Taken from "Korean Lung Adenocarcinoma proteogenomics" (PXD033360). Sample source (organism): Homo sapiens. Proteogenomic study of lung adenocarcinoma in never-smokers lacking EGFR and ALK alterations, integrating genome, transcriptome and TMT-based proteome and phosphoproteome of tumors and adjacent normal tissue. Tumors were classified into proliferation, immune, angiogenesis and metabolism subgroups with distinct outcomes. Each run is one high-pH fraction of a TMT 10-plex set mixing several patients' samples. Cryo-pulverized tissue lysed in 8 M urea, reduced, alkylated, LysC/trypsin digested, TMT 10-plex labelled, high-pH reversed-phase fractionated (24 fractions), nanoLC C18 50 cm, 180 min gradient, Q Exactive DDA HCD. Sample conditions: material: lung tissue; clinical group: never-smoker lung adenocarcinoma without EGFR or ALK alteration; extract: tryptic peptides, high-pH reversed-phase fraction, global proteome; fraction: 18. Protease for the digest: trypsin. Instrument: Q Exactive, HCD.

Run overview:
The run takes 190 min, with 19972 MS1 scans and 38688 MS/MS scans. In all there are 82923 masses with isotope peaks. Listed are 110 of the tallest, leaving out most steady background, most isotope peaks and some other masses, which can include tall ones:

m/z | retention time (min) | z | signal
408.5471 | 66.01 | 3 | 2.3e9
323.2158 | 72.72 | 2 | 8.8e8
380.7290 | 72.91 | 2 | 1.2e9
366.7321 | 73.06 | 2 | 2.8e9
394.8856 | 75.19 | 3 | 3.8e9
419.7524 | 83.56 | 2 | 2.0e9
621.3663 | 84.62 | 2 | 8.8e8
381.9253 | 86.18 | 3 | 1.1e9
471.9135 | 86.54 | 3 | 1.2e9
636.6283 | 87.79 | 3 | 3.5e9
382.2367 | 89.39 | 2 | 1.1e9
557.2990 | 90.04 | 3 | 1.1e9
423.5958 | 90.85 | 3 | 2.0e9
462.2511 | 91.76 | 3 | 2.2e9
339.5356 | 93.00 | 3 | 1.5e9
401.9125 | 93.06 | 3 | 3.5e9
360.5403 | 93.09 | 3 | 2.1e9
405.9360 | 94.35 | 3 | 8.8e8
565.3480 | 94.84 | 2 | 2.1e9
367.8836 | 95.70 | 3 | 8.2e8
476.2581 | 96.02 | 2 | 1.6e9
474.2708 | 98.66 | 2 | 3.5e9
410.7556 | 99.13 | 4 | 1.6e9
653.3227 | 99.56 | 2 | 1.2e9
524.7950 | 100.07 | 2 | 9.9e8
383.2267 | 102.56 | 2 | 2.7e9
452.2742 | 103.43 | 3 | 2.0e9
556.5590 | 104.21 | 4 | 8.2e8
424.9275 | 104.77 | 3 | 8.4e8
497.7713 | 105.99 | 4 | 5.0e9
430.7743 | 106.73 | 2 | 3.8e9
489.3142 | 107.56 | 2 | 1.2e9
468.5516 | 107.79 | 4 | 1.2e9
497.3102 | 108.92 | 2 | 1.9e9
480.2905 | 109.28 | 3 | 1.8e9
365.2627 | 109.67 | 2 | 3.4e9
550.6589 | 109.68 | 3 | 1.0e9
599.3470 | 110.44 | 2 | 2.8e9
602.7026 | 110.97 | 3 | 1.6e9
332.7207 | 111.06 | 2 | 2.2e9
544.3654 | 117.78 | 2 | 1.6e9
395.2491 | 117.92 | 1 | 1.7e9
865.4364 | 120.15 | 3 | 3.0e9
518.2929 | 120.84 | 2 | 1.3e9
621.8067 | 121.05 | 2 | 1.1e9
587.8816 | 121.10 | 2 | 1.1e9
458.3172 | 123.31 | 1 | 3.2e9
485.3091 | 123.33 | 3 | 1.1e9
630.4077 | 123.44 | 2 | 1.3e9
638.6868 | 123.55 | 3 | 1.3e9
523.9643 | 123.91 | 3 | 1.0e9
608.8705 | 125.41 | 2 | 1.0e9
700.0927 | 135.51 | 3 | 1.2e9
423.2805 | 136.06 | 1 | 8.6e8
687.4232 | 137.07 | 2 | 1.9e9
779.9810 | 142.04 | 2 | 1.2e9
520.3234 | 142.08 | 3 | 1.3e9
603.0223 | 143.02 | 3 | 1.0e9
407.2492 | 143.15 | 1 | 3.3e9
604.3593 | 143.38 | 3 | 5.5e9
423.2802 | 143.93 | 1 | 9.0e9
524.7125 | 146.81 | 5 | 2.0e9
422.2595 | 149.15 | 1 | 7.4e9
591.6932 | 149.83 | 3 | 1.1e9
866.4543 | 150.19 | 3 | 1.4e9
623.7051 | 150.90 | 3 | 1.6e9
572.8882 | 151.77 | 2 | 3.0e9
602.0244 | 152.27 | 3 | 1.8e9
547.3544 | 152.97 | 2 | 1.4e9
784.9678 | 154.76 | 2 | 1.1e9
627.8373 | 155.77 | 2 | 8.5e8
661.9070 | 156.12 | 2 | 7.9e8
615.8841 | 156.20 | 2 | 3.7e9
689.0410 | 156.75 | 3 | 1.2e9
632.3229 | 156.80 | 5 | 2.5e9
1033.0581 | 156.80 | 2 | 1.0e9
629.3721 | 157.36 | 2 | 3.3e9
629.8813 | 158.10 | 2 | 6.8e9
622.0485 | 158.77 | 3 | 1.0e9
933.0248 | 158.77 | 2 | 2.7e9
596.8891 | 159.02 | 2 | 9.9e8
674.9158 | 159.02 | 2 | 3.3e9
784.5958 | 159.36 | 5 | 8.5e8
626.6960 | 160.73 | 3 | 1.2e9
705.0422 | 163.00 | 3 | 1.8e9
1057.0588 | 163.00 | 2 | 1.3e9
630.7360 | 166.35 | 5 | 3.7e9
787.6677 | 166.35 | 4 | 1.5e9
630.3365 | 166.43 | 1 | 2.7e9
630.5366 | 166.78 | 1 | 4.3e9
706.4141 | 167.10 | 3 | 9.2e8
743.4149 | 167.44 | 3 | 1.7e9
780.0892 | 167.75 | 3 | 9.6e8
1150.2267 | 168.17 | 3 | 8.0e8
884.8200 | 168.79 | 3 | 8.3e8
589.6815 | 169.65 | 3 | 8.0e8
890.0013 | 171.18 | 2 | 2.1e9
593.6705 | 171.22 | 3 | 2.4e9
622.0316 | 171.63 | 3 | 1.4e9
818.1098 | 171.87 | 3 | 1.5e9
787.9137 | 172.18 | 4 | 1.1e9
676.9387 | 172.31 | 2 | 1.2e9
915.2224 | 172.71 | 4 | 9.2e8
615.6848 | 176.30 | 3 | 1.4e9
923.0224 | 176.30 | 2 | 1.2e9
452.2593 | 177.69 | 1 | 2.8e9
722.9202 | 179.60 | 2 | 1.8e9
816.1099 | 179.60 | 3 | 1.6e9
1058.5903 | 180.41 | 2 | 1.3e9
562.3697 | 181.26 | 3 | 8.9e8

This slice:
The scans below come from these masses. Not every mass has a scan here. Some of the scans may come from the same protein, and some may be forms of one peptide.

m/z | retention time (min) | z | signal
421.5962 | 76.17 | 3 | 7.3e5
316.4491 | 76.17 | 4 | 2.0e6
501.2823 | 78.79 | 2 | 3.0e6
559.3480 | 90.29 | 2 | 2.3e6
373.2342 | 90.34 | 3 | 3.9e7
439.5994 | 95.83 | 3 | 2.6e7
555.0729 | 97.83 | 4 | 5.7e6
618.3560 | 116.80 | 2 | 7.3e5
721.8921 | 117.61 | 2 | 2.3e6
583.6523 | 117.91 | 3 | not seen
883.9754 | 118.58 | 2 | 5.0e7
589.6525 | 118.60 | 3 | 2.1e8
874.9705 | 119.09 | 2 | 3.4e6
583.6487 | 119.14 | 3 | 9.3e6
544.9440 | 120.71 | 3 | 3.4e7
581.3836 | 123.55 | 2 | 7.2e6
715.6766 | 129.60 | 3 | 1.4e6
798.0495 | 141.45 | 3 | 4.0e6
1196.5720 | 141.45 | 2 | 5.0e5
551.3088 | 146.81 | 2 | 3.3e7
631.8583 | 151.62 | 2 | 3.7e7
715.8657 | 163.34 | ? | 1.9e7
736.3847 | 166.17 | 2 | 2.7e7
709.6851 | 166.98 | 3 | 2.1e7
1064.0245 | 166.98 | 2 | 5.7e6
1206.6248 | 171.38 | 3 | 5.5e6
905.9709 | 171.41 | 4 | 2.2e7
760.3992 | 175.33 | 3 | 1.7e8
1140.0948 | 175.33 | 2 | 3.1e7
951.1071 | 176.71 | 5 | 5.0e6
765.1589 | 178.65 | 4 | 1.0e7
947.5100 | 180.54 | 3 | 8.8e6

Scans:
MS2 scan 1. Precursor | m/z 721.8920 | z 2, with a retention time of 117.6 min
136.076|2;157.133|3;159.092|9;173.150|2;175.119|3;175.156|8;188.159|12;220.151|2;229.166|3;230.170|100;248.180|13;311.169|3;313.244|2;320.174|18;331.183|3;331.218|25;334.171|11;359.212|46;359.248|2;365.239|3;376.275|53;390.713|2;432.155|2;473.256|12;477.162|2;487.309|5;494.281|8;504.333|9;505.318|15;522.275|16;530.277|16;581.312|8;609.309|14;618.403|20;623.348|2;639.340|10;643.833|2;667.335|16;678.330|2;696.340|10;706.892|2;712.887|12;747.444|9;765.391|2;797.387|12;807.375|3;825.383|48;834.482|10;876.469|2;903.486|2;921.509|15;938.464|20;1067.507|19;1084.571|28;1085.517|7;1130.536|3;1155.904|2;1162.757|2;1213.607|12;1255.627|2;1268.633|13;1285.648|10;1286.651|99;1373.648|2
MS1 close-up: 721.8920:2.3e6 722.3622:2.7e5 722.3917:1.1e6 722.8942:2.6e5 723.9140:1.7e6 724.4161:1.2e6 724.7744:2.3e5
Fragment annotation: 136.076 immonium Y, 230.170 intact tag, 331.218 a1, 359.212 b1, 359.248 y1-NH3, 376.275 y1, 487.309 y2-H2O, 494.281 a2, 505.318 y2, 522.275 b2, 581.312 a3, 609.309 b3, 618.403 y3, 678.330 b4-H2O, 696.340 b4, 712.887 p-H2O++, 747.444 y4, 797.387 a5, 807.375 b5-H2O, 825.383 b5, 834.482 y5, 921.509 y6, 938.464 b6, 1067.507 b7, 1084.571 y7
Proposed peptides:
1) (tmt)-EYSSELEK(tmt) | 0.99
Source protein: Fibrinogen beta chain (FGB, P02675)

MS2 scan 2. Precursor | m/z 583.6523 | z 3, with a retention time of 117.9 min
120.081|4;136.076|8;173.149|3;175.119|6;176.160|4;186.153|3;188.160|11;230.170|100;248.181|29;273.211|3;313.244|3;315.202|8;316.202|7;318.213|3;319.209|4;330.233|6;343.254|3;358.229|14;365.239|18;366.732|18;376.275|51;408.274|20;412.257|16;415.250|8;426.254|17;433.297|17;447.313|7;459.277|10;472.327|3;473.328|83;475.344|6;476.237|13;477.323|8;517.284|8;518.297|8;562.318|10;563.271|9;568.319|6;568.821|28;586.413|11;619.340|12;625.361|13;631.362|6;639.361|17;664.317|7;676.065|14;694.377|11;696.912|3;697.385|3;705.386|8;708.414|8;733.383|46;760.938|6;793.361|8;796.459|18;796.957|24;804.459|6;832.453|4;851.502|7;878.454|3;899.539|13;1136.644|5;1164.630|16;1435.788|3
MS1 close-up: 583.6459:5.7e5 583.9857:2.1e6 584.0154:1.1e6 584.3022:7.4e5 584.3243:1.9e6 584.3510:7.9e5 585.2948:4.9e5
Fragment annotation: 120.081 immonium F, 230.170 intact tag, 330.233 a1, 358.229 b1, 376.275 y1, 415.250 b2, 433.297 y2, 562.318 b3, 619.340 b4, 631.362 y4, 705.386 a5, 733.383 b5, 804.459 a6, 832.453 b6
Proposed peptides:
1) (tmt)-QGFGNVATNTD(-h2o)GK(tmt) | 0.80
2) (tmt)-QGFGNVATNT(-h2o)DGK(tmt) | 0.10
Too few site-determining ions to place the modification firmly.
Source protein: Fibrinogen beta chain (FGB, P02675)

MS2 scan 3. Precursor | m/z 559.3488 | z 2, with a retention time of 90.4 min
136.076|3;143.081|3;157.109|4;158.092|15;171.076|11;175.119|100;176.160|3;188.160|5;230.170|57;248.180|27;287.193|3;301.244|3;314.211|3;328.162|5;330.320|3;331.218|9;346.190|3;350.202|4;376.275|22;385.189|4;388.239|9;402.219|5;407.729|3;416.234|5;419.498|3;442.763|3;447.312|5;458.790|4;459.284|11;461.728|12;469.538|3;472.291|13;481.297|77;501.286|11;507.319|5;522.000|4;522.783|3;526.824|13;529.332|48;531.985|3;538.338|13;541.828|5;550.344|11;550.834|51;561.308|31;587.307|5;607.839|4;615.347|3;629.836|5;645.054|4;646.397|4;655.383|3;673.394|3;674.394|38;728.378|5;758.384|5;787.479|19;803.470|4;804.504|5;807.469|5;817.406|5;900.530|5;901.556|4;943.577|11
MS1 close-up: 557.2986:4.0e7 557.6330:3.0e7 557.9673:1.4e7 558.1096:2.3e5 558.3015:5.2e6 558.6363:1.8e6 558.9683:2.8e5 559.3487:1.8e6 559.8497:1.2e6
Fragment annotation: 157.109 y1-H2O, 158.092 y1-NH3, 175.119 y1, 230.170 intact tag, 331.218 b1, 472.291 b6++, 550.344 p-H2O++, 550.834 p-NH3++, 561.308 b3, 646.397 a4, 674.394 b4, 787.479 b5, 943.577 b6
Proposed peptides:
1) (tmt)-TTELIRR | 0.85
Source protein: Transcription factor A, mitochondrial (TFAM, Q00059)

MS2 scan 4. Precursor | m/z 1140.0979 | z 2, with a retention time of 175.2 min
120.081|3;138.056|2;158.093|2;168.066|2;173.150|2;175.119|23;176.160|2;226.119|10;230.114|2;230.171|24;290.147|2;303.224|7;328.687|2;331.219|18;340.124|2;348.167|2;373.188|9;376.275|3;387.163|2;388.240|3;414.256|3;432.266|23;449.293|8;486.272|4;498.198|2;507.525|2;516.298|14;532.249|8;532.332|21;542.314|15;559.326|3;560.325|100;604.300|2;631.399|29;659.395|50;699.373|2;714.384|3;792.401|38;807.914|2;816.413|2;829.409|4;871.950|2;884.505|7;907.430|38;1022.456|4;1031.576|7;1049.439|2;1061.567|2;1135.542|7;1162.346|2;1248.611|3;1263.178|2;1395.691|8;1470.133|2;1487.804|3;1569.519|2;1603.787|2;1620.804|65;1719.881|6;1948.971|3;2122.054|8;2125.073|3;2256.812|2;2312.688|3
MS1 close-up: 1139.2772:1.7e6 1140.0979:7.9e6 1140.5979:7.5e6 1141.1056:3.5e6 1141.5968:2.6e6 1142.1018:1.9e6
Fragment annotation: 120.081 immonium F, 158.093 y1-NH3, 175.119 y1, 226.119 int. PQ, 230.114 int. TQ, 230.171 intact tag, 290.147 y2, 303.224 a1, 331.219 b1, 373.188 int. PQF, 387.163 y3-NH3, 414.256 b2-H2O, 432.266 b2, 486.272 int. PQFI, 532.249 y4, 532.332 a3, 542.314 b3-H2O, 560.325 b3, 631.399 a4, 659.395 b4, 714.384 int. PQFILD, 792.401 y6, 884.505 b6, 907.430 y7, 1022.456 y8, 1031.576 b7, 1135.542 y9, 1395.691 y11, 1487.804 b11, 1603.787 y13-NH3, 1620.804 y13, 1719.881 y14, 1948.971 y16
Proposed peptides:
1) (tmt)-TTQVPQFILDDFIQNDR | 0.99
Source protein: ATP-dependent RNA helicase A (DHX9, Q08211)

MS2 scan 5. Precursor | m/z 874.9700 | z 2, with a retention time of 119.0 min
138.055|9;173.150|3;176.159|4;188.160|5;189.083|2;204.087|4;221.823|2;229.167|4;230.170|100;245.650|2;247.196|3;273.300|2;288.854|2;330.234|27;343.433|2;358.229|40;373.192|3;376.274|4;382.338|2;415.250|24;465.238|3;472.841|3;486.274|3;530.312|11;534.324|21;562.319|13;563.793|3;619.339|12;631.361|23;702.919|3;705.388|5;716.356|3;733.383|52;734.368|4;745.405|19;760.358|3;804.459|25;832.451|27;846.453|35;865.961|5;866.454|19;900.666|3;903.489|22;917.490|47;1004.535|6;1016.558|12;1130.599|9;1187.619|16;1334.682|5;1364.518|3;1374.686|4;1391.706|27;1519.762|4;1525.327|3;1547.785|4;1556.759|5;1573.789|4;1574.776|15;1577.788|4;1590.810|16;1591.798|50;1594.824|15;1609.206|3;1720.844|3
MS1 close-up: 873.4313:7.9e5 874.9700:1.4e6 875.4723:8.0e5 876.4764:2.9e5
Fragment annotation: 230.170 intact tag, 330.234 a1, 358.229 b1, 376.274 y1, 415.250 b2, 530.312 y3, 534.324 a3, 562.319 b3, 619.339 b4, 631.361 y4, 705.388 a5, 716.356 b5-NH3, 733.383 b5, 745.405 y5, 804.459 a6, 832.451 b6, 846.453 y6, 865.961 p-H2O++, 866.454 p-NH3++, 903.489 b7, 917.490 y7, 1004.535 b8, 1016.558 y8, 1130.599 y9, 1187.619 y10, 1334.682 y11, 1374.686 y12-NH3, 1391.706 y12
Proposed peptides:
1) (tmt)-QGFGNVATNTD(-h2o)GK(tmt) | 0.85
Source protein: Fibrinogen beta chain (FGB, P02675)

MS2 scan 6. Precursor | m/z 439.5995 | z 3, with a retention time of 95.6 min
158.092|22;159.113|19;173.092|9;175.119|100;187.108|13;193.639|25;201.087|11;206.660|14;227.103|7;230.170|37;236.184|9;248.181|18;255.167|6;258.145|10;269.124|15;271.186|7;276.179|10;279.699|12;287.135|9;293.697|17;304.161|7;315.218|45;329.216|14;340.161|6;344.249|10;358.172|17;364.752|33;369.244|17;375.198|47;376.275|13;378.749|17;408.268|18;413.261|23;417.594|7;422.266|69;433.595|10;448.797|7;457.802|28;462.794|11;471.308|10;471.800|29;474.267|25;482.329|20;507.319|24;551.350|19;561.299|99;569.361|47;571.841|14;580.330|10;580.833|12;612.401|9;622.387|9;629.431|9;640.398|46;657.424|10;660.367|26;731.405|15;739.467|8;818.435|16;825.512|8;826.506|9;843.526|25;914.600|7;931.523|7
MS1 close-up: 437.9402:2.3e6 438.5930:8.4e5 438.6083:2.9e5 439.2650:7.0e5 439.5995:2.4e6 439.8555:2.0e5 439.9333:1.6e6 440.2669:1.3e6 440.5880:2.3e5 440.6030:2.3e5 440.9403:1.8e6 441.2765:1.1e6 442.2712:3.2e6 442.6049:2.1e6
Fragment annotation: 158.092 y1-NH3, 159.113 int. VS-CO, 173.092 int. AE-CO, 175.119 y1, 187.108 int. VS, 193.639 b1++, 201.087 int. AE, 230.170 intact tag, 258.145 int. SAV, 287.135 y2-NH3, 293.697 b3++, 304.161 y2, 329.216 b4++, 358.172 y3-NH3, 375.198 y3, 378.749 b5++, 413.261 b6-H2O++, 422.266 b6++, 433.595 p-H2O+++, 462.794 b7-H2O++, 471.800 b7++, 474.267 y4, 482.329 b2-NH3, 507.319 b8++, 561.299 y5, 569.361 b3-NH3, 571.841 b9++, 629.431 a4, 640.398 b4-NH3, 657.424 b4, 660.367 y6, 731.405 y7, 739.467 b5-NH3, 818.435 y8, 825.512 b6-H2O, 826.506 b6-NH3, 843.526 b6, 931.523 y9
Proposed peptides:
1) (tmt)-RISAVSVAER | 0.99
Source protein: ATP-dependent RNA helicase A (DHX9, Q08211)

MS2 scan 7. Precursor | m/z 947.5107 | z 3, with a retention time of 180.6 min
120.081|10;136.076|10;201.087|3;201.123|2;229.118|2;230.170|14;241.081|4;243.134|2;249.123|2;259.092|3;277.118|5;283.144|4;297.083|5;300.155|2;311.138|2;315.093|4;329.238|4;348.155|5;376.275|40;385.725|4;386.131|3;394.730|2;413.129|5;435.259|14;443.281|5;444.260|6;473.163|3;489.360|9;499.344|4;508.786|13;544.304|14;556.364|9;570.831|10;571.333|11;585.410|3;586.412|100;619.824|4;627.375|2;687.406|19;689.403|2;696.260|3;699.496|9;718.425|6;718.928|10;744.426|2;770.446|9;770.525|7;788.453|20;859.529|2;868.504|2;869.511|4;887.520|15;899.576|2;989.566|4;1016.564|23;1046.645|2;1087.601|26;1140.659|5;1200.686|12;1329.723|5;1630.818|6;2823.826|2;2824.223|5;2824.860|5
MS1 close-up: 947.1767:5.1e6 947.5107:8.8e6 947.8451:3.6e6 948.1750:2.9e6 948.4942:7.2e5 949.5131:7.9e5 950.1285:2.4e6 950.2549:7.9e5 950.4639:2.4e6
Fragment annotation: 120.081 immonium F, 136.076 immonium Y, 201.087 int. EA, 201.123 int. TV, 229.118 int. VE, 230.170 intact tag, 241.081 int. EE-H2O, 243.134 int. LE, 249.123 int. FE-CO, 259.092 int. EE, 277.118 int. FE, 283.144 int. YF-CO, 300.155 int. VEA, 311.138 int. YF, 329.238 b1, 348.155 int. FEA, 376.275 y1, 443.281 b2, 489.360 y2, 556.364 b3, 586.412 y3, 687.406 b4, 699.496 y4, 770.446 b5-H2O, 788.453 b5, 859.529 a6, 869.511 b6-H2O, 887.520 b6, 899.576 y6, 1016.564 b7, 1046.645 y7, 1087.601 b8, 1200.686 b9, 1329.723 b10, 1630.818 b13
Proposed peptides:
1) (tmt)-VNLMTVEALEEGDYFEAIPLK(tmt) selected as M+1 | 0.99
Source protein: Calmin (CLMN, Q96JQ2)

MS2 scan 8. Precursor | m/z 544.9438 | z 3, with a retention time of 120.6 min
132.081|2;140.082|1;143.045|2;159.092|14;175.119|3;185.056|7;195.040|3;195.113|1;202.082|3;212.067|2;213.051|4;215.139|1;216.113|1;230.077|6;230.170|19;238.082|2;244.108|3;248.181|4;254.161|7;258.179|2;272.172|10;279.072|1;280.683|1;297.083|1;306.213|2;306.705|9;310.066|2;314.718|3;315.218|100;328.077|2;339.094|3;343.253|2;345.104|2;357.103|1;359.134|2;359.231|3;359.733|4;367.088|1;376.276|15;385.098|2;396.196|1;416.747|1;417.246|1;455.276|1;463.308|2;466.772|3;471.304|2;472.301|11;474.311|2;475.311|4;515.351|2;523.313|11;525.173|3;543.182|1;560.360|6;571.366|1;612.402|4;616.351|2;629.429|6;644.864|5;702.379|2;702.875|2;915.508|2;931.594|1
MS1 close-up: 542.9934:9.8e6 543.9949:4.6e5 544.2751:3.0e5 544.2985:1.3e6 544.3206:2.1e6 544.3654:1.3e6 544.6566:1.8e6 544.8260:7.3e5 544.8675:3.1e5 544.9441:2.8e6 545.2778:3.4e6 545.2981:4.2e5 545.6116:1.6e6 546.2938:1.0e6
Fragment annotation: 159.092 immonium W, 202.082 a2, 212.067 b2-H2O, 213.051 b2-NH3, 215.139 int. LT, 216.113 int. GW-CO, 230.077 b2, 230.170 intact tag, 244.108 int. GW, 254.161 int. PR, 258.179 y2-NH3++, 306.705 y3-NH3++, 315.218 y3++, 328.077 b3-NH3, 345.104 b3, 359.134 int. DGW, 376.276 y1, 385.098 b4-NH3, 466.772 y6++, 515.351 y2-NH3, 523.313 y7++, 612.402 y3-NH3, 616.351 y8++, 629.429 y3, 644.864 y9++, 702.379 y10++, 702.875 y10++ 13C, 915.508 y6-NH3
Proposed peptides:
1) DNDGWLTSDPRK(tmt) | 0.99
Source protein: Fibrinogen beta chain (FGB, P02675)

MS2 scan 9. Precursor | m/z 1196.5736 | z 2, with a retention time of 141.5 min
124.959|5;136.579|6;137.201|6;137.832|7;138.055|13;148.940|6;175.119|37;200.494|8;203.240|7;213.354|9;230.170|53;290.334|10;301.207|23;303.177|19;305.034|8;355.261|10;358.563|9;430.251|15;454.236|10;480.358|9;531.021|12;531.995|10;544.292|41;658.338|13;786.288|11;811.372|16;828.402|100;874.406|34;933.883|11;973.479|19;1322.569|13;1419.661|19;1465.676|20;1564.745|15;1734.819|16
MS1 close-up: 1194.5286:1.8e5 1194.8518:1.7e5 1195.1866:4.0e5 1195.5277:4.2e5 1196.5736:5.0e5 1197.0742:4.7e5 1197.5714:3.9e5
Fragment annotation: 175.119 y1, 230.170 intact tag, 301.207 b1, 430.251 b2, 544.292 b3, 658.338 b4, 811.372 y7-NH3, 828.402 y7, 874.406 b6, 973.479 b7, 1419.661 y14, 1465.676 b13, 1564.745 b14, 1734.819 y17
Proposed peptides:
1) (tmt)-AENNSEVGASGYGVPGPTWDR | 0.90
Source protein: ATP-dependent RNA helicase A (DHX9, Q08211)

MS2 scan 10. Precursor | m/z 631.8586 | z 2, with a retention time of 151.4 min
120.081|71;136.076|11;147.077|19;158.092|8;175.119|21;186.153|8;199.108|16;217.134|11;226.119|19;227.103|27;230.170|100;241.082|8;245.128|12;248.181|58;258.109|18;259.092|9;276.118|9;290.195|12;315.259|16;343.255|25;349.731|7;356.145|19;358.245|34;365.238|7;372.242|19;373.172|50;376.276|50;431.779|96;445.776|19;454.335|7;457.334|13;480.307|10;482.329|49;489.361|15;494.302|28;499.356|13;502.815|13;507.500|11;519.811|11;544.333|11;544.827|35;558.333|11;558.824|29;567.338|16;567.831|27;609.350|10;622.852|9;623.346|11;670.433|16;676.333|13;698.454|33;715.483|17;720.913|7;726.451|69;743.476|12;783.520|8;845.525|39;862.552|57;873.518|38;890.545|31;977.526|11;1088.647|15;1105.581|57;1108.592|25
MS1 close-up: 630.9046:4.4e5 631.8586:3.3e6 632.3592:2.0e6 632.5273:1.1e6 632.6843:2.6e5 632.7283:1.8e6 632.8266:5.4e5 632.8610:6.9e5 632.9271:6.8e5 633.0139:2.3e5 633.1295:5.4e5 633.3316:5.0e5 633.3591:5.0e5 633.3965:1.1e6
Fragment annotation: 120.081 immonium F, 147.077 y1, 230.170 intact tag, 258.109 y2-H2O, 259.092 y2-NH3, 276.118 y2, 315.259 a1, 343.255 b1, 356.145 y3-NH3, 372.242 b4++, 373.172 y3, 445.776 b5++, 482.329 b2-NH3, 494.302 b6++, 499.356 b2, 558.824 b7++, 622.852 p-H2O++, 623.346 p-NH3++, 715.483 a4, 726.451 b4-NH3, 743.476 b4, 862.552 a5, 873.518 b5-NH3, 890.545 b5
Proposed peptides:
1) (tmt)-IRPFFPQ(deam)Q | 0.90
2) (tmt)-IRPFFPQQ(deam) | 0.05
Too few site-determining ions to place the modification firmly.
Source protein: Fibrinogen beta chain (FGB, P02675)

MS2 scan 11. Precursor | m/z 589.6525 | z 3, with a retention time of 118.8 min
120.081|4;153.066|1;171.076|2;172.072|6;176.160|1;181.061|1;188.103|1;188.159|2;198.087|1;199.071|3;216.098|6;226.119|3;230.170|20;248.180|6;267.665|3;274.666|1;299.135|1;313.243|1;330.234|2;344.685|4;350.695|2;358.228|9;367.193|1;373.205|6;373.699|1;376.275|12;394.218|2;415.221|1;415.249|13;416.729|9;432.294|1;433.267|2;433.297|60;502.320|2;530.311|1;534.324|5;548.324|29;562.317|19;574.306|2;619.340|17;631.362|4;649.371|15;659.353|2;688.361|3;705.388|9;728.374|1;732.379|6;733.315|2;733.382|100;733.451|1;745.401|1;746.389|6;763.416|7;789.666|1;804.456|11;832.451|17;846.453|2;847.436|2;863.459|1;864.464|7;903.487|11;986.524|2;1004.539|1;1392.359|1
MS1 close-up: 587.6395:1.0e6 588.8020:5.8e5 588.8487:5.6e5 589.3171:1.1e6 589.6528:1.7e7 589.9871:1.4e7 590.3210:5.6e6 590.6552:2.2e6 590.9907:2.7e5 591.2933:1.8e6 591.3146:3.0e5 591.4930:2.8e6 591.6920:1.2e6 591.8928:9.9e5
Against scan 5, the neutral mass is about 18.01 Da heavier. Shared peaks include that scan's b2, b3, b4, b5, b6, b7, b8 and y1. Moved by the same mass: that scan's y3 to 548.324, y4 to 649.371, y5 to 763.416, y6 to 864.464.
Fragment annotation: 120.081 immonium F, 172.072 int. GN, 188.103 int. TN-CO, 198.087 int. TN-H2O, 216.098 int. TN, 230.170 intact tag, 274.666 y3++, 330.234 a1, 358.228 b1, 373.205 y5-H2O++, 373.699 y5-NH3++, 376.275 y1, 415.249 b2, 433.297 y2, 530.311 y3-H2O, 534.324 a3, 548.324 y3, 562.317 b3, 619.340 b4, 631.362 y4-H2O, 649.371 y4, 705.388 a5, 733.382 b5, 745.401 y5-H2O, 746.389 y5-NH3, 763.416 y5, 804.456 a6, 832.451 b6, 846.453 y6-H2O, 847.436 y6-NH3, 864.464 y6, 903.487 b7, 986.524 b8-H2O, 1004.539 b8
Proposed peptides:
1) (tmt)-QGFGNVATNTDGK(tmt) | 0.99
Source protein: Fibrinogen beta chain (FGB, P02675)

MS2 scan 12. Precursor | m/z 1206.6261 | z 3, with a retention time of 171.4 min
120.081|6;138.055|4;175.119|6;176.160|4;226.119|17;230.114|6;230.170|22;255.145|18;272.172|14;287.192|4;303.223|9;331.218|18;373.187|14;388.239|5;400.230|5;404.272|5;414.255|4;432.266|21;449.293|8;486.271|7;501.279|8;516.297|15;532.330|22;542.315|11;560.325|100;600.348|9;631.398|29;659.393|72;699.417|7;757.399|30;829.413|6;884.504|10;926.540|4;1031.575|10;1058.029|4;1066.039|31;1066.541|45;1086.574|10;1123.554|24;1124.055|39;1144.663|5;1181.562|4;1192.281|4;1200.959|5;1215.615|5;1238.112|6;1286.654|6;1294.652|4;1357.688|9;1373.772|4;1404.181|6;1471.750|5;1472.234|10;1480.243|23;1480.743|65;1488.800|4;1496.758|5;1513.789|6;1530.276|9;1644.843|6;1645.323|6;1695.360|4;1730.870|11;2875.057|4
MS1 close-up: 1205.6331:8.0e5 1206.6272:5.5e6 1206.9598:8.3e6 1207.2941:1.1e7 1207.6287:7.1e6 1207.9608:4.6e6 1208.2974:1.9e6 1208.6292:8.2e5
Relative to scan 4, the neutral mass is about 1338.68 Da heavier. Recurring here: scan 4's b1, b2, b3, b4, b6, b7 and y1.
Fragment annotation: 120.081 immonium F, 175.119 y1, 226.119 int. PQ, 230.114 int. TQ, 230.170 intact tag, 255.145 y2-NH3, 272.172 y2, 303.223 a1, 331.218 b1, 373.187 int. PQF, 400.230 y3, 404.272 a2, 414.255 b2-H2O, 432.266 b2, 486.271 int. PQFI, 501.279 y4, 532.330 a3, 542.315 b3-H2O, 560.325 b3, 600.348 y5, 631.398 a4, 659.393 b4, 699.417 y6, 757.399 y13++, 884.504 b6, 926.540 y8, 1031.575 b7, 1066.039 y18++, 1066.541 y18++ 13C, 1086.574 y9, 1123.554 y19++, 1124.055 y19++ 13C, 1144.663 b8, 1200.959 p-NH3+++, 1215.615 y10, 1286.654 y11, 1357.688 y12, 1480.243 y25++, 1480.743 y25++ 13C, 1496.758 y13-NH3, 1513.789 y13
Proposed peptides:
1) (tmt)-TTQVPQFILDDFIQNDRAAEC(cam)NIVVTQPR | 0.99
Source protein: ATP-dependent RNA helicase A (DHX9, Q08211)

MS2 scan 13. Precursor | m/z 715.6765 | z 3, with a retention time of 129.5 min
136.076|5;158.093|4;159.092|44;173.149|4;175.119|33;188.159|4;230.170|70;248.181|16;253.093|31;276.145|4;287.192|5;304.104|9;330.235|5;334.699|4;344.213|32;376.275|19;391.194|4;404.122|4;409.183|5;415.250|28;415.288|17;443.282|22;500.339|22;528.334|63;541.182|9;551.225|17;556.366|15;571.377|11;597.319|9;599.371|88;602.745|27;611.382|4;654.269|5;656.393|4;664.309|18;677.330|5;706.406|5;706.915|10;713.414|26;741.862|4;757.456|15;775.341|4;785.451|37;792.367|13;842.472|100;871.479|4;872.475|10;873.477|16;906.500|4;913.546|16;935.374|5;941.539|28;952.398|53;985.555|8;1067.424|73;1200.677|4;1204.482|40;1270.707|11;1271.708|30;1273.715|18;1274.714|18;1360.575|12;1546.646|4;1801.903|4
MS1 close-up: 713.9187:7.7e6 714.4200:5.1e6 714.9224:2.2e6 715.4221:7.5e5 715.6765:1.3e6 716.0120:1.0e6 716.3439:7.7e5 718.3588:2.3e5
Fragment annotation: 158.093 y1-NH3, 159.092 immonium W, 175.119 y1, 230.170 intact tag, 253.093 int. HD, 287.192 b1, 330.235 a2, 391.194 y3, 404.122 int. DC(cam)Q, 409.183 int. GVHD, 415.250 b3, 500.339 a4, 528.334 b4, 541.182 int. HDC(cam)Q, 551.225 y4, 571.377 a5, 597.319 b10++, 599.371 b5, 602.745 y9++, 664.309 y5, 677.330 b11++, 757.456 a6, 775.341 y6-NH3, 785.451 b6, 792.367 y6, 842.472 b7, 913.546 a8, 935.374 y7-NH3, 941.539 b8, 952.398 y7, 1067.424 y8, 1204.482 y9, 1360.575 y11, 1546.646 y12
Proposed peptides:
1) (tmt)-GAGLAWGVHDC(cam)QLC(cam)SER | 0.98
Source protein: Latent-transforming growth factor beta-binding protein 4 (LTBP4, Q8N2S1)

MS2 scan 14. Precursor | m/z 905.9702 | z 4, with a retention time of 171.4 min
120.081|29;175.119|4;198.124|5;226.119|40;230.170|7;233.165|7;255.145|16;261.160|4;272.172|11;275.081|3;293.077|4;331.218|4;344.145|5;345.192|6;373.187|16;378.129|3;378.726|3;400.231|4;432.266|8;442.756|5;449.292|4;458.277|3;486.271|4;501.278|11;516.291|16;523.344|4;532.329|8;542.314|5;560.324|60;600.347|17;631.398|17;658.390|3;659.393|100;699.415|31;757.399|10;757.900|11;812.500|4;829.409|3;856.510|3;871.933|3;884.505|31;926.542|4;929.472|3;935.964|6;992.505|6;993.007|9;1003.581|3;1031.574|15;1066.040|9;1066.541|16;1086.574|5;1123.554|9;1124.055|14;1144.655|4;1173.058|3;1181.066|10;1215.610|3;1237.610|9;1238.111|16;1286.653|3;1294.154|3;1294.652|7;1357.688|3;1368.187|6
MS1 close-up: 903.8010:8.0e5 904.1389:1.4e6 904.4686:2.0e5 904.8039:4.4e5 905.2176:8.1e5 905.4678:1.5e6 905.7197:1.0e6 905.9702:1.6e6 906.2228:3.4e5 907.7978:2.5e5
Fragment annotation: 120.081 immonium F, 175.119 y1, 198.124 int. PQ-CO, 226.119 int. PQ, 230.170 intact tag, 233.165 int. FI-CO, 255.145 y2-NH3, 261.160 int. FI, 272.172 y2, 275.081 int. C(cam)N, 331.218 b1, 344.145 int. LDD, 373.187 int. PQF, 378.129 int. DDF, 400.231 y3, 432.266 b2, 486.271 int. PQFI, 501.278 y4, 532.329 a3, 542.314 b3-H2O, 560.324 b3, 600.347 y5, 631.398 a4, 659.393 b4, 699.415 y6, 757.399 y13++, 757.900 y13++ 13C, 812.500 y7, 856.510 a6, 871.933 y15++, 884.505 b6, 926.542 y8, 935.964 y16++, 992.505 y17++, 993.007 y17++ 13C, 1003.581 a7, 1031.574 b7, 1066.040 y18++, 1066.541 y18++ 13C, 1086.574 y9, 1123.554 y19++, 1124.055 y19++ 13C, 1144.655 b8, 1181.066 y20++, 1215.610 y10, 1237.610 y21++, 1238.111 y21++ 13C, 1286.653 y11, 1294.154 y22++, 1294.652 y22++ 13C, 1357.688 y12
Proposed peptides:
1) (tmt)-TTQVPQFILDDFIQNDRAAEC(cam)NIVVTQPR selected as M+3 | 0.99
Source protein: ATP-dependent RNA helicase A (DHX9, Q08211)

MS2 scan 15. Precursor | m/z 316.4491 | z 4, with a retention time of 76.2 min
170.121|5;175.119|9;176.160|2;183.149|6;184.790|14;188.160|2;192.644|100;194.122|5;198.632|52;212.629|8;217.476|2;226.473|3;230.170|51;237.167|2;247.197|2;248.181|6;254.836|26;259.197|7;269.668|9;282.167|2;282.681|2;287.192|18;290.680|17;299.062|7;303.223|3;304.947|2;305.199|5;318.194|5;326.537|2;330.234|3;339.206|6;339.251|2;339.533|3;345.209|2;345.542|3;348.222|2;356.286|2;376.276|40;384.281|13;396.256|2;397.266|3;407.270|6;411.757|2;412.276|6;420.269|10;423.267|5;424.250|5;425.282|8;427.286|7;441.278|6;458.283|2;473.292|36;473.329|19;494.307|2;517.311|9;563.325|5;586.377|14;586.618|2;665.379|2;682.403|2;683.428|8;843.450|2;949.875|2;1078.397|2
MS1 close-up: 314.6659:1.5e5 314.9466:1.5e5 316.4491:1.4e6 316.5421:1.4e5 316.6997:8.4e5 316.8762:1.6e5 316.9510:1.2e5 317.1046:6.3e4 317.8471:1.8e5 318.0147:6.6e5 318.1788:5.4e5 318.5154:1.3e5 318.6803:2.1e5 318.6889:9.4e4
Fragment annotation: 194.122 b3+++, 212.629 b2++, 226.473 b4+++, 230.170 intact tag, 259.197 a1, 282.167 b3-NH3++, 287.192 b1, 290.680 b3++, 339.206 b4++, 376.276 y1, 396.256 a2, 411.757 y5-NH3++, 420.269 y5++, 424.250 b2, 473.292 y2, 563.325 b3-NH3, 586.377 y3, 683.428 y4
Proposed peptides:
1) (tmt)-GHRPLD(-h2o)K(tmt) | 0.90
Source protein: Fibrinogen beta chain (FGB, P02675)

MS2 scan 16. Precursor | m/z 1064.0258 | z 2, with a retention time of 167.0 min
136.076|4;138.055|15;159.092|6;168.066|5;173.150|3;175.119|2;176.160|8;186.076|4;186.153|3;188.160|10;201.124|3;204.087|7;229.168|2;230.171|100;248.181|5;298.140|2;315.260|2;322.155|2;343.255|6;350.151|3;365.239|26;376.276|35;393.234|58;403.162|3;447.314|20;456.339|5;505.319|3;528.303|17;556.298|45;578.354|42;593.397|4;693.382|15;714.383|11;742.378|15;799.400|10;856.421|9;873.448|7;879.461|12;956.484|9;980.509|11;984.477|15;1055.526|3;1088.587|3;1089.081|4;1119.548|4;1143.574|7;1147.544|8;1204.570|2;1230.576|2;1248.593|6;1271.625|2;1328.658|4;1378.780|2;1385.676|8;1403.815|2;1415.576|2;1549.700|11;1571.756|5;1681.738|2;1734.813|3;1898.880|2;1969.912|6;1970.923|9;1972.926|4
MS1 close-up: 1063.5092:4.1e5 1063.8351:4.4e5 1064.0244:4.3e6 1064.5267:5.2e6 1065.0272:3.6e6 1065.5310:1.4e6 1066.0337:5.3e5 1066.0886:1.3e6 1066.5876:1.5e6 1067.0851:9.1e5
Fragment annotation: 136.076 immonium Y, 159.092 immonium W, 230.171 intact tag, 322.155 int. YW-CO, 350.151 int. YW, 365.239 a1, 376.276 y1, 393.234 b1, 403.162 int. TWD, 447.314 y2, 528.303 a2, 556.298 b2, 578.354 y3, 693.382 y4, 714.383 a3, 742.378 b3, 799.400 b4, 856.421 b5, 879.461 y5, 956.484 a6, 980.509 y6, 984.477 b6, 1119.548 a7, 1143.574 y7, 1147.544 b7, 1230.576 b8-H2O, 1248.593 b8, 1271.625 y8, 1328.658 y9, 1385.676 y10, 1549.700 b10, 1571.756 y11, 1734.813 y12
Proposed peptides:
1) (tmt)-YYWGGQYTWDMAK(tmt) | 0.99
Source protein: Fibrinogen beta chain (FGB, P02675)

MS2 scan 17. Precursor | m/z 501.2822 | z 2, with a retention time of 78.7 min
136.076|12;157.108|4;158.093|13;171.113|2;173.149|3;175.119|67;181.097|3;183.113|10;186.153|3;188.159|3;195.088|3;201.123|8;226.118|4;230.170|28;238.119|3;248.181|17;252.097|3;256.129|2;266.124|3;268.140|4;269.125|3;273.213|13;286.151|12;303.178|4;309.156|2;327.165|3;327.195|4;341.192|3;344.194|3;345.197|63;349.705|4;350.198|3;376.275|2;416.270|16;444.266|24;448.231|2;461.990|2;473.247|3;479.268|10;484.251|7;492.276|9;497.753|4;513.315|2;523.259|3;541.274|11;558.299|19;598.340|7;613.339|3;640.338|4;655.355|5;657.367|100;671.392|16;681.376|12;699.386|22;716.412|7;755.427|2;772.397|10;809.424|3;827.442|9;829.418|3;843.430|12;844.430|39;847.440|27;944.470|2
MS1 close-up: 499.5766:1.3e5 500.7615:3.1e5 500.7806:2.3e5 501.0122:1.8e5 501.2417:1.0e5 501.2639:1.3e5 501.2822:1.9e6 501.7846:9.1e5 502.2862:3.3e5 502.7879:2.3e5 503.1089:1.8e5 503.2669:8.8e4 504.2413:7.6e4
Fragment annotation: 157.108 y1-H2O, 158.093 y1-NH3, 175.119 y1, 230.170 intact tag, 238.119 int. GPT-H2O, 256.129 int. GPT, 286.151 y2-NH3, 303.178 y2, 309.156 int. PTQ-H2O, 327.165 int. PTQ, 345.197 b1, 416.270 a2, 444.266 b2, 484.251 y4-NH3, 492.276 p-H2O++, 541.274 y5-NH3, 558.299 y5, 598.340 b4, 640.338 y6-NH3, 657.367 y6, 671.392 a5, 681.376 b5-H2O, 699.386 b5, 827.442 b6
Proposed peptides:
1) (tmt)-DVGPTQR | 0.95
Source protein: Dedicator of cytokinesis protein 1 (DOCK1, Q14185)

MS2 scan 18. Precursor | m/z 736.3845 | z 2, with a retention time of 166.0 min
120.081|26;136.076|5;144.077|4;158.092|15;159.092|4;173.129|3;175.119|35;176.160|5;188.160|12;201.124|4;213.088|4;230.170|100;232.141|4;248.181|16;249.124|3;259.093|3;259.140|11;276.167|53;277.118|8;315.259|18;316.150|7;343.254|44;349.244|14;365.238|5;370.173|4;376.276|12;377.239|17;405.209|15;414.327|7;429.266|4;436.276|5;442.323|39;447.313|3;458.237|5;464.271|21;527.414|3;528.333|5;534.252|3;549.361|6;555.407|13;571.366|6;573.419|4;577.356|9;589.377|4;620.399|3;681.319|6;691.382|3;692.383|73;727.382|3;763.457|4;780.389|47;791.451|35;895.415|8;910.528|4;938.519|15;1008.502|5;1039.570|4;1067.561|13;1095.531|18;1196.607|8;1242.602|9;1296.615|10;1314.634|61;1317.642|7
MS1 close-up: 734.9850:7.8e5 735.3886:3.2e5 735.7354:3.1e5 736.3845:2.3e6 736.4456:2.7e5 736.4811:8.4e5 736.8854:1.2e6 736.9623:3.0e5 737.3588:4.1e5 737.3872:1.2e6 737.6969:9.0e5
Fragment annotation: 120.081 immonium F, 158.092 y1-NH3, 173.129 int. SI-CO, 175.119 y1, 201.124 int. SI, 230.170 intact tag, 249.124 int. FE-CO, 259.093 int. EE, 259.140 y2-NH3, 276.167 y2, 277.118 int. FE, 316.150 int. SID, 349.244 a1, 377.239 b1, 405.209 y3, 436.276 a2, 464.271 b2, 534.252 y4, 549.361 a3, 577.356 b3, 681.319 y5, 692.383 b4, 727.382 p-H2O++, 763.457 a5, 780.389 y6, 791.451 b5, 895.415 y7, 910.528 a6, 938.519 b6, 1008.502 y8, 1039.570 a7, 1067.561 b7, 1095.531 y9, 1196.607 b8
Proposed peptides:
1) (tmt)-FSIDVFEETR | 0.99
Source protein: Homogentisate 1,2-dioxygenase (HGD, Q93099)

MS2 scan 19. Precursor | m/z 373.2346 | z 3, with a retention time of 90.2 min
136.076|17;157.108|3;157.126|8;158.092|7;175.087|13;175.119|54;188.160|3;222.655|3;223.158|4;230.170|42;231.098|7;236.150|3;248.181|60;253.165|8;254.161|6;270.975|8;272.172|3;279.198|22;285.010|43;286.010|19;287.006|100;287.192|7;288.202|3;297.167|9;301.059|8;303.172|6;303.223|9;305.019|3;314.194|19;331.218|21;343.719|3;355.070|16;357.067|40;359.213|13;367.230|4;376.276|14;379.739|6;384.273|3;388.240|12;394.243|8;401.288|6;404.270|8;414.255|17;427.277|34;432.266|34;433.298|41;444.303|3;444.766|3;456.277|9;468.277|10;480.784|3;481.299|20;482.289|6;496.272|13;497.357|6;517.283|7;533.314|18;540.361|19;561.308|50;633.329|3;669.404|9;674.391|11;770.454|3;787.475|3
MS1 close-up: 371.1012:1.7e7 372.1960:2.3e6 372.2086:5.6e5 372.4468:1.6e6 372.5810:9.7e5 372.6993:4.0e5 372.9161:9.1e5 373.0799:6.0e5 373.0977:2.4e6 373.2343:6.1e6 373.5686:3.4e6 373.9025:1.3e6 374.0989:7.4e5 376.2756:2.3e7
Same neutral mass as scan 3, at another charge and at about the same time. Recurring here: scan 3's b1, b3, b4, b5 and y1.
Fragment annotation: 157.108 y1-H2O, 158.092 y1-NH3, 175.119 y1, 222.655 y3++, 230.170 intact tag, 279.198 y4++, 303.223 a1, 314.194 y2-NH3, 331.218 b1, 343.719 y5++, 367.230 p-H2O+++, 394.243 y6++, 404.270 a2, 414.255 b2-H2O, 427.277 y3-NH3, 432.266 b2, 444.303 y3, 533.314 a3, 540.361 y4-NH3, 561.308 b3, 669.404 y5-NH3, 674.391 b4, 770.454 y6-NH3, 787.475 b5
Proposed peptides:
1) (tmt)-TTELIRR | 0.99
Source protein: Transcription factor A, mitochondrial (TFAM, Q00059)

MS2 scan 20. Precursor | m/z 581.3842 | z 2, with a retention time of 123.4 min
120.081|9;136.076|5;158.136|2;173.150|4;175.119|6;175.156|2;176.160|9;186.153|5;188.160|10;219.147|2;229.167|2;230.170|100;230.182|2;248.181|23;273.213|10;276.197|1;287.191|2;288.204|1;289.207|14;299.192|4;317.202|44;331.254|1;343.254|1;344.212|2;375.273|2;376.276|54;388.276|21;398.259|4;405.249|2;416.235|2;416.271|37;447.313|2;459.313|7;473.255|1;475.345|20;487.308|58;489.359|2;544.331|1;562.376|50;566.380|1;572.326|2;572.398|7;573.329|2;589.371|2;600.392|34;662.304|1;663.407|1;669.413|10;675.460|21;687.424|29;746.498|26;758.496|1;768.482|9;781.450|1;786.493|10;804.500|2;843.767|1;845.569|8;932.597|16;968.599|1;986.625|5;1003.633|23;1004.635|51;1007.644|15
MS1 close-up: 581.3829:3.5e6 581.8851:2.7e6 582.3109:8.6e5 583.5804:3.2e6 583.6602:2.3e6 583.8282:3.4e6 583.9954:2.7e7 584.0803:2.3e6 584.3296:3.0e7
Fragment annotation: 230.170 intact tag, 289.207 a1, 317.202 b1, 376.276 y1, 388.276 a2, 398.259 b2-H2O, 416.271 b2, 459.313 a3, 475.345 y2, 487.308 b3, 562.376 y3, 572.398 a4, 600.392 b4, 669.413 b5-H2O, 675.460 y4, 687.424 b5, 746.498 y5, 758.496 a6, 768.482 b6-H2O, 786.493 b6, 845.569 y6
Proposed peptides:
1) (tmt)-SVAISVK(tmt) | 0.99
Source protein: Calmin (CLMN, Q96JQ2)

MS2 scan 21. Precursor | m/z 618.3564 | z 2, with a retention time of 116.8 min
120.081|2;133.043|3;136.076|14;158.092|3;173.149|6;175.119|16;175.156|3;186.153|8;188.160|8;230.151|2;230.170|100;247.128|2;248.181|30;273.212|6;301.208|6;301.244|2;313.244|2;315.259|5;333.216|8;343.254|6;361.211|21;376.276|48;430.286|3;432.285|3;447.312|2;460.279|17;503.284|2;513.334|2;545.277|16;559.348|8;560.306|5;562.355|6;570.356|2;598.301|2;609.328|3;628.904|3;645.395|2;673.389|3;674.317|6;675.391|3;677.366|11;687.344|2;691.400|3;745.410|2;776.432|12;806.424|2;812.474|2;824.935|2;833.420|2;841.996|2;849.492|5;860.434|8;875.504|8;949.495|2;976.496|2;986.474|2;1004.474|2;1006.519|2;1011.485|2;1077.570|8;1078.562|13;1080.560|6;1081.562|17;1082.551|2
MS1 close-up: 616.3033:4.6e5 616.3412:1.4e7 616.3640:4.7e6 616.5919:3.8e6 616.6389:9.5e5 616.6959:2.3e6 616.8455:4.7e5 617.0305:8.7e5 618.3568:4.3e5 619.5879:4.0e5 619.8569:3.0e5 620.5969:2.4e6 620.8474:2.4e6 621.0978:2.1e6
Fragment annotation: 230.170 intact tag, 333.216 a1, 361.211 b1, 376.276 y1, 432.285 a2, 460.279 b2, 559.348 b3, 677.366 y4, 745.410 b5, 776.432 y5, 860.434 b6, 875.504 y6
Proposed peptides:
1) (tmt)-MVVGEDK(tmt) | 0.95
Source protein: Phosphatidate cytidylyltransferase, mitochondrial (TAMM41, Q96BW9)

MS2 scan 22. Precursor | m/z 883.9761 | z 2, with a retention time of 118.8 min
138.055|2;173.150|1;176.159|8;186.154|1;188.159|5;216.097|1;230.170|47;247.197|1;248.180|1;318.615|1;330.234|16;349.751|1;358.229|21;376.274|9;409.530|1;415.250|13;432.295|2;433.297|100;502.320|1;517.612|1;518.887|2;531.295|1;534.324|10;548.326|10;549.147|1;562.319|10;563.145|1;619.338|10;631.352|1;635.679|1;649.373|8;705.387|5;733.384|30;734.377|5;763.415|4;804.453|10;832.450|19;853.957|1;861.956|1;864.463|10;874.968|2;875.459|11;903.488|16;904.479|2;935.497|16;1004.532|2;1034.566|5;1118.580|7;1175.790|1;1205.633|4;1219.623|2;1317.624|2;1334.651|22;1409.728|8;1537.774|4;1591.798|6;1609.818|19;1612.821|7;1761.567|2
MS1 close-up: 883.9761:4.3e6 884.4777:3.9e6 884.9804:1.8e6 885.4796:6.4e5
Same neutral mass as scan 11, at another charge and at about the same time. The peaks in common include that scan's b7, b8, y1, y2, y3, y4, y5 and y6.
Fragment annotation: 216.097 int. TN, 230.170 intact tag, 330.234 a1, 358.229 b1, 376.274 y1, 415.250 b2, 433.297 y2, 531.295 y3-NH3, 534.324 a3, 548.326 y3, 562.319 b3, 619.338 b4, 649.373 y4, 705.387 a5, 733.384 b5, 763.415 y5, 804.453 a6, 832.450 b6, 864.463 y6, 874.968 p-H2O++, 875.459 p-NH3++, 903.488 b7, 935.497 y7, 1004.532 b8, 1034.566 y8, 1118.580 b9, 1205.633 y10, 1219.623 b10, 1317.624 b11-NH3, 1334.651 b11, 1409.728 y12
Proposed peptides:
1) (tmt)-QGFGNVATNTDGK(tmt) | 0.99
Source protein: Fibrinogen beta chain (FGB, P02675)

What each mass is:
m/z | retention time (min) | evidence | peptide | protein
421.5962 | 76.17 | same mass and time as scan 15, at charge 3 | (tmt)-GHRPLD(-h2o)K(tmt) | FGB
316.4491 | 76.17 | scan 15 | (tmt)-GHRPLD(-h2o)K(tmt) | FGB
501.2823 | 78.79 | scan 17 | (tmt)-DVGPTQR | DOCK1
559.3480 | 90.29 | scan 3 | (tmt)-TTELIRR | TFAM
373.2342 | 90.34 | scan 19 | (tmt)-TTELIRR | TFAM
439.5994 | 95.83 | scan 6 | (tmt)-RISAVSVAER | DHX9
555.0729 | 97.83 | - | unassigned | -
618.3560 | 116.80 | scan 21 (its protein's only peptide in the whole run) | (tmt)-MVVGEDK(tmt) | TAMM41 (rests on one peptide)
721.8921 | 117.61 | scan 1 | (tmt)-EYSSELEK(tmt) | FGB
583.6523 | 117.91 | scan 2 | (tmt)-QGFGNVATNTD(-h2o)GK(tmt) (site uncertain) | FGB
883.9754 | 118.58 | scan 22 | (tmt)-QGFGNVATNTDGK(tmt) | FGB
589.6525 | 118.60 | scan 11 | (tmt)-QGFGNVATNTDGK(tmt) | FGB
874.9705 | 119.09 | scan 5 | (tmt)-QGFGNVATNTD(-h2o)GK(tmt) | FGB
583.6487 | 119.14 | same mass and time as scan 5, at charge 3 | (tmt)-QGFGNVATNTD(-h2o)GK(tmt) | FGB
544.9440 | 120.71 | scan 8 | DNDGWLTSDPRK(tmt) | FGB
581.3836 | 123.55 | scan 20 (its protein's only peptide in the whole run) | (tmt)-SVAISVK(tmt) | CLMN (rests on one peptide)
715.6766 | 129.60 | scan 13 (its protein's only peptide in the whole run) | (tmt)-GAGLAWGVHDC(cam)QLC(cam)SER | LTBP4 (rests on one peptide)
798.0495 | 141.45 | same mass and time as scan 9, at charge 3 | (tmt)-AENNSEVGASGYGVPGPTWDR | DHX9
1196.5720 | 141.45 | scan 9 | (tmt)-AENNSEVGASGYGVPGPTWDR | DHX9
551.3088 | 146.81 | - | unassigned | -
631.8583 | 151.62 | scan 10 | (tmt)-IRPFFPQ(deam)Q (site uncertain) | FGB
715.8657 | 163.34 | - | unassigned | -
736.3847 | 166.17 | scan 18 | (tmt)-FSIDVFEETR | HGD
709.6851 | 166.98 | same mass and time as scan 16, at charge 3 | (tmt)-YYWGGQYTWDMAK(tmt) | FGB
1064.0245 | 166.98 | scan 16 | (tmt)-YYWGGQYTWDMAK(tmt) | FGB
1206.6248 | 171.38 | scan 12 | (tmt)-TTQVPQFILDDFIQNDRAAEC(cam)NIVVTQPR | DHX9
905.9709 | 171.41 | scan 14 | (tmt)-TTQVPQFILDDFIQNDRAAEC(cam)NIVVTQPR selected as M+3 | DHX9
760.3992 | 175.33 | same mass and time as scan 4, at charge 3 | (tmt)-TTQVPQFILDDFIQNDR | DHX9
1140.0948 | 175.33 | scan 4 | (tmt)-TTQVPQFILDDFIQNDR | DHX9
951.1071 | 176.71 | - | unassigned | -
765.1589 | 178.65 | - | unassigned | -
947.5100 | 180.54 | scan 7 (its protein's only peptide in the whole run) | (tmt)-VNLMTVEALEEGDYFEAIPLK(tmt) selected as M+1 | CLMN (rests on one peptide)

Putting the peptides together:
- Scans 1, 2, 5, 8, 10, 11, 15, 16 and 22: 6 peptides of Fibrinogen beta chain (FGB, P02675). These scans cover residues 45-51, 171-178, 301-313, 411-422, 446-458 and 484-491 of its 491 residues.
- Scans 4, 6, 9, 12 and 14: 4 peptides of ATP-dependent RNA helicase A (DHX9, Q08211). These scans cover residues 121-141 and 418-456 of its 1270 residues.
- Scans 7 and 20: 2 peptides of Calmin (CLMN, Q96JQ2). These scans cover residues 178-184 and 542-562 of its 1002 residues.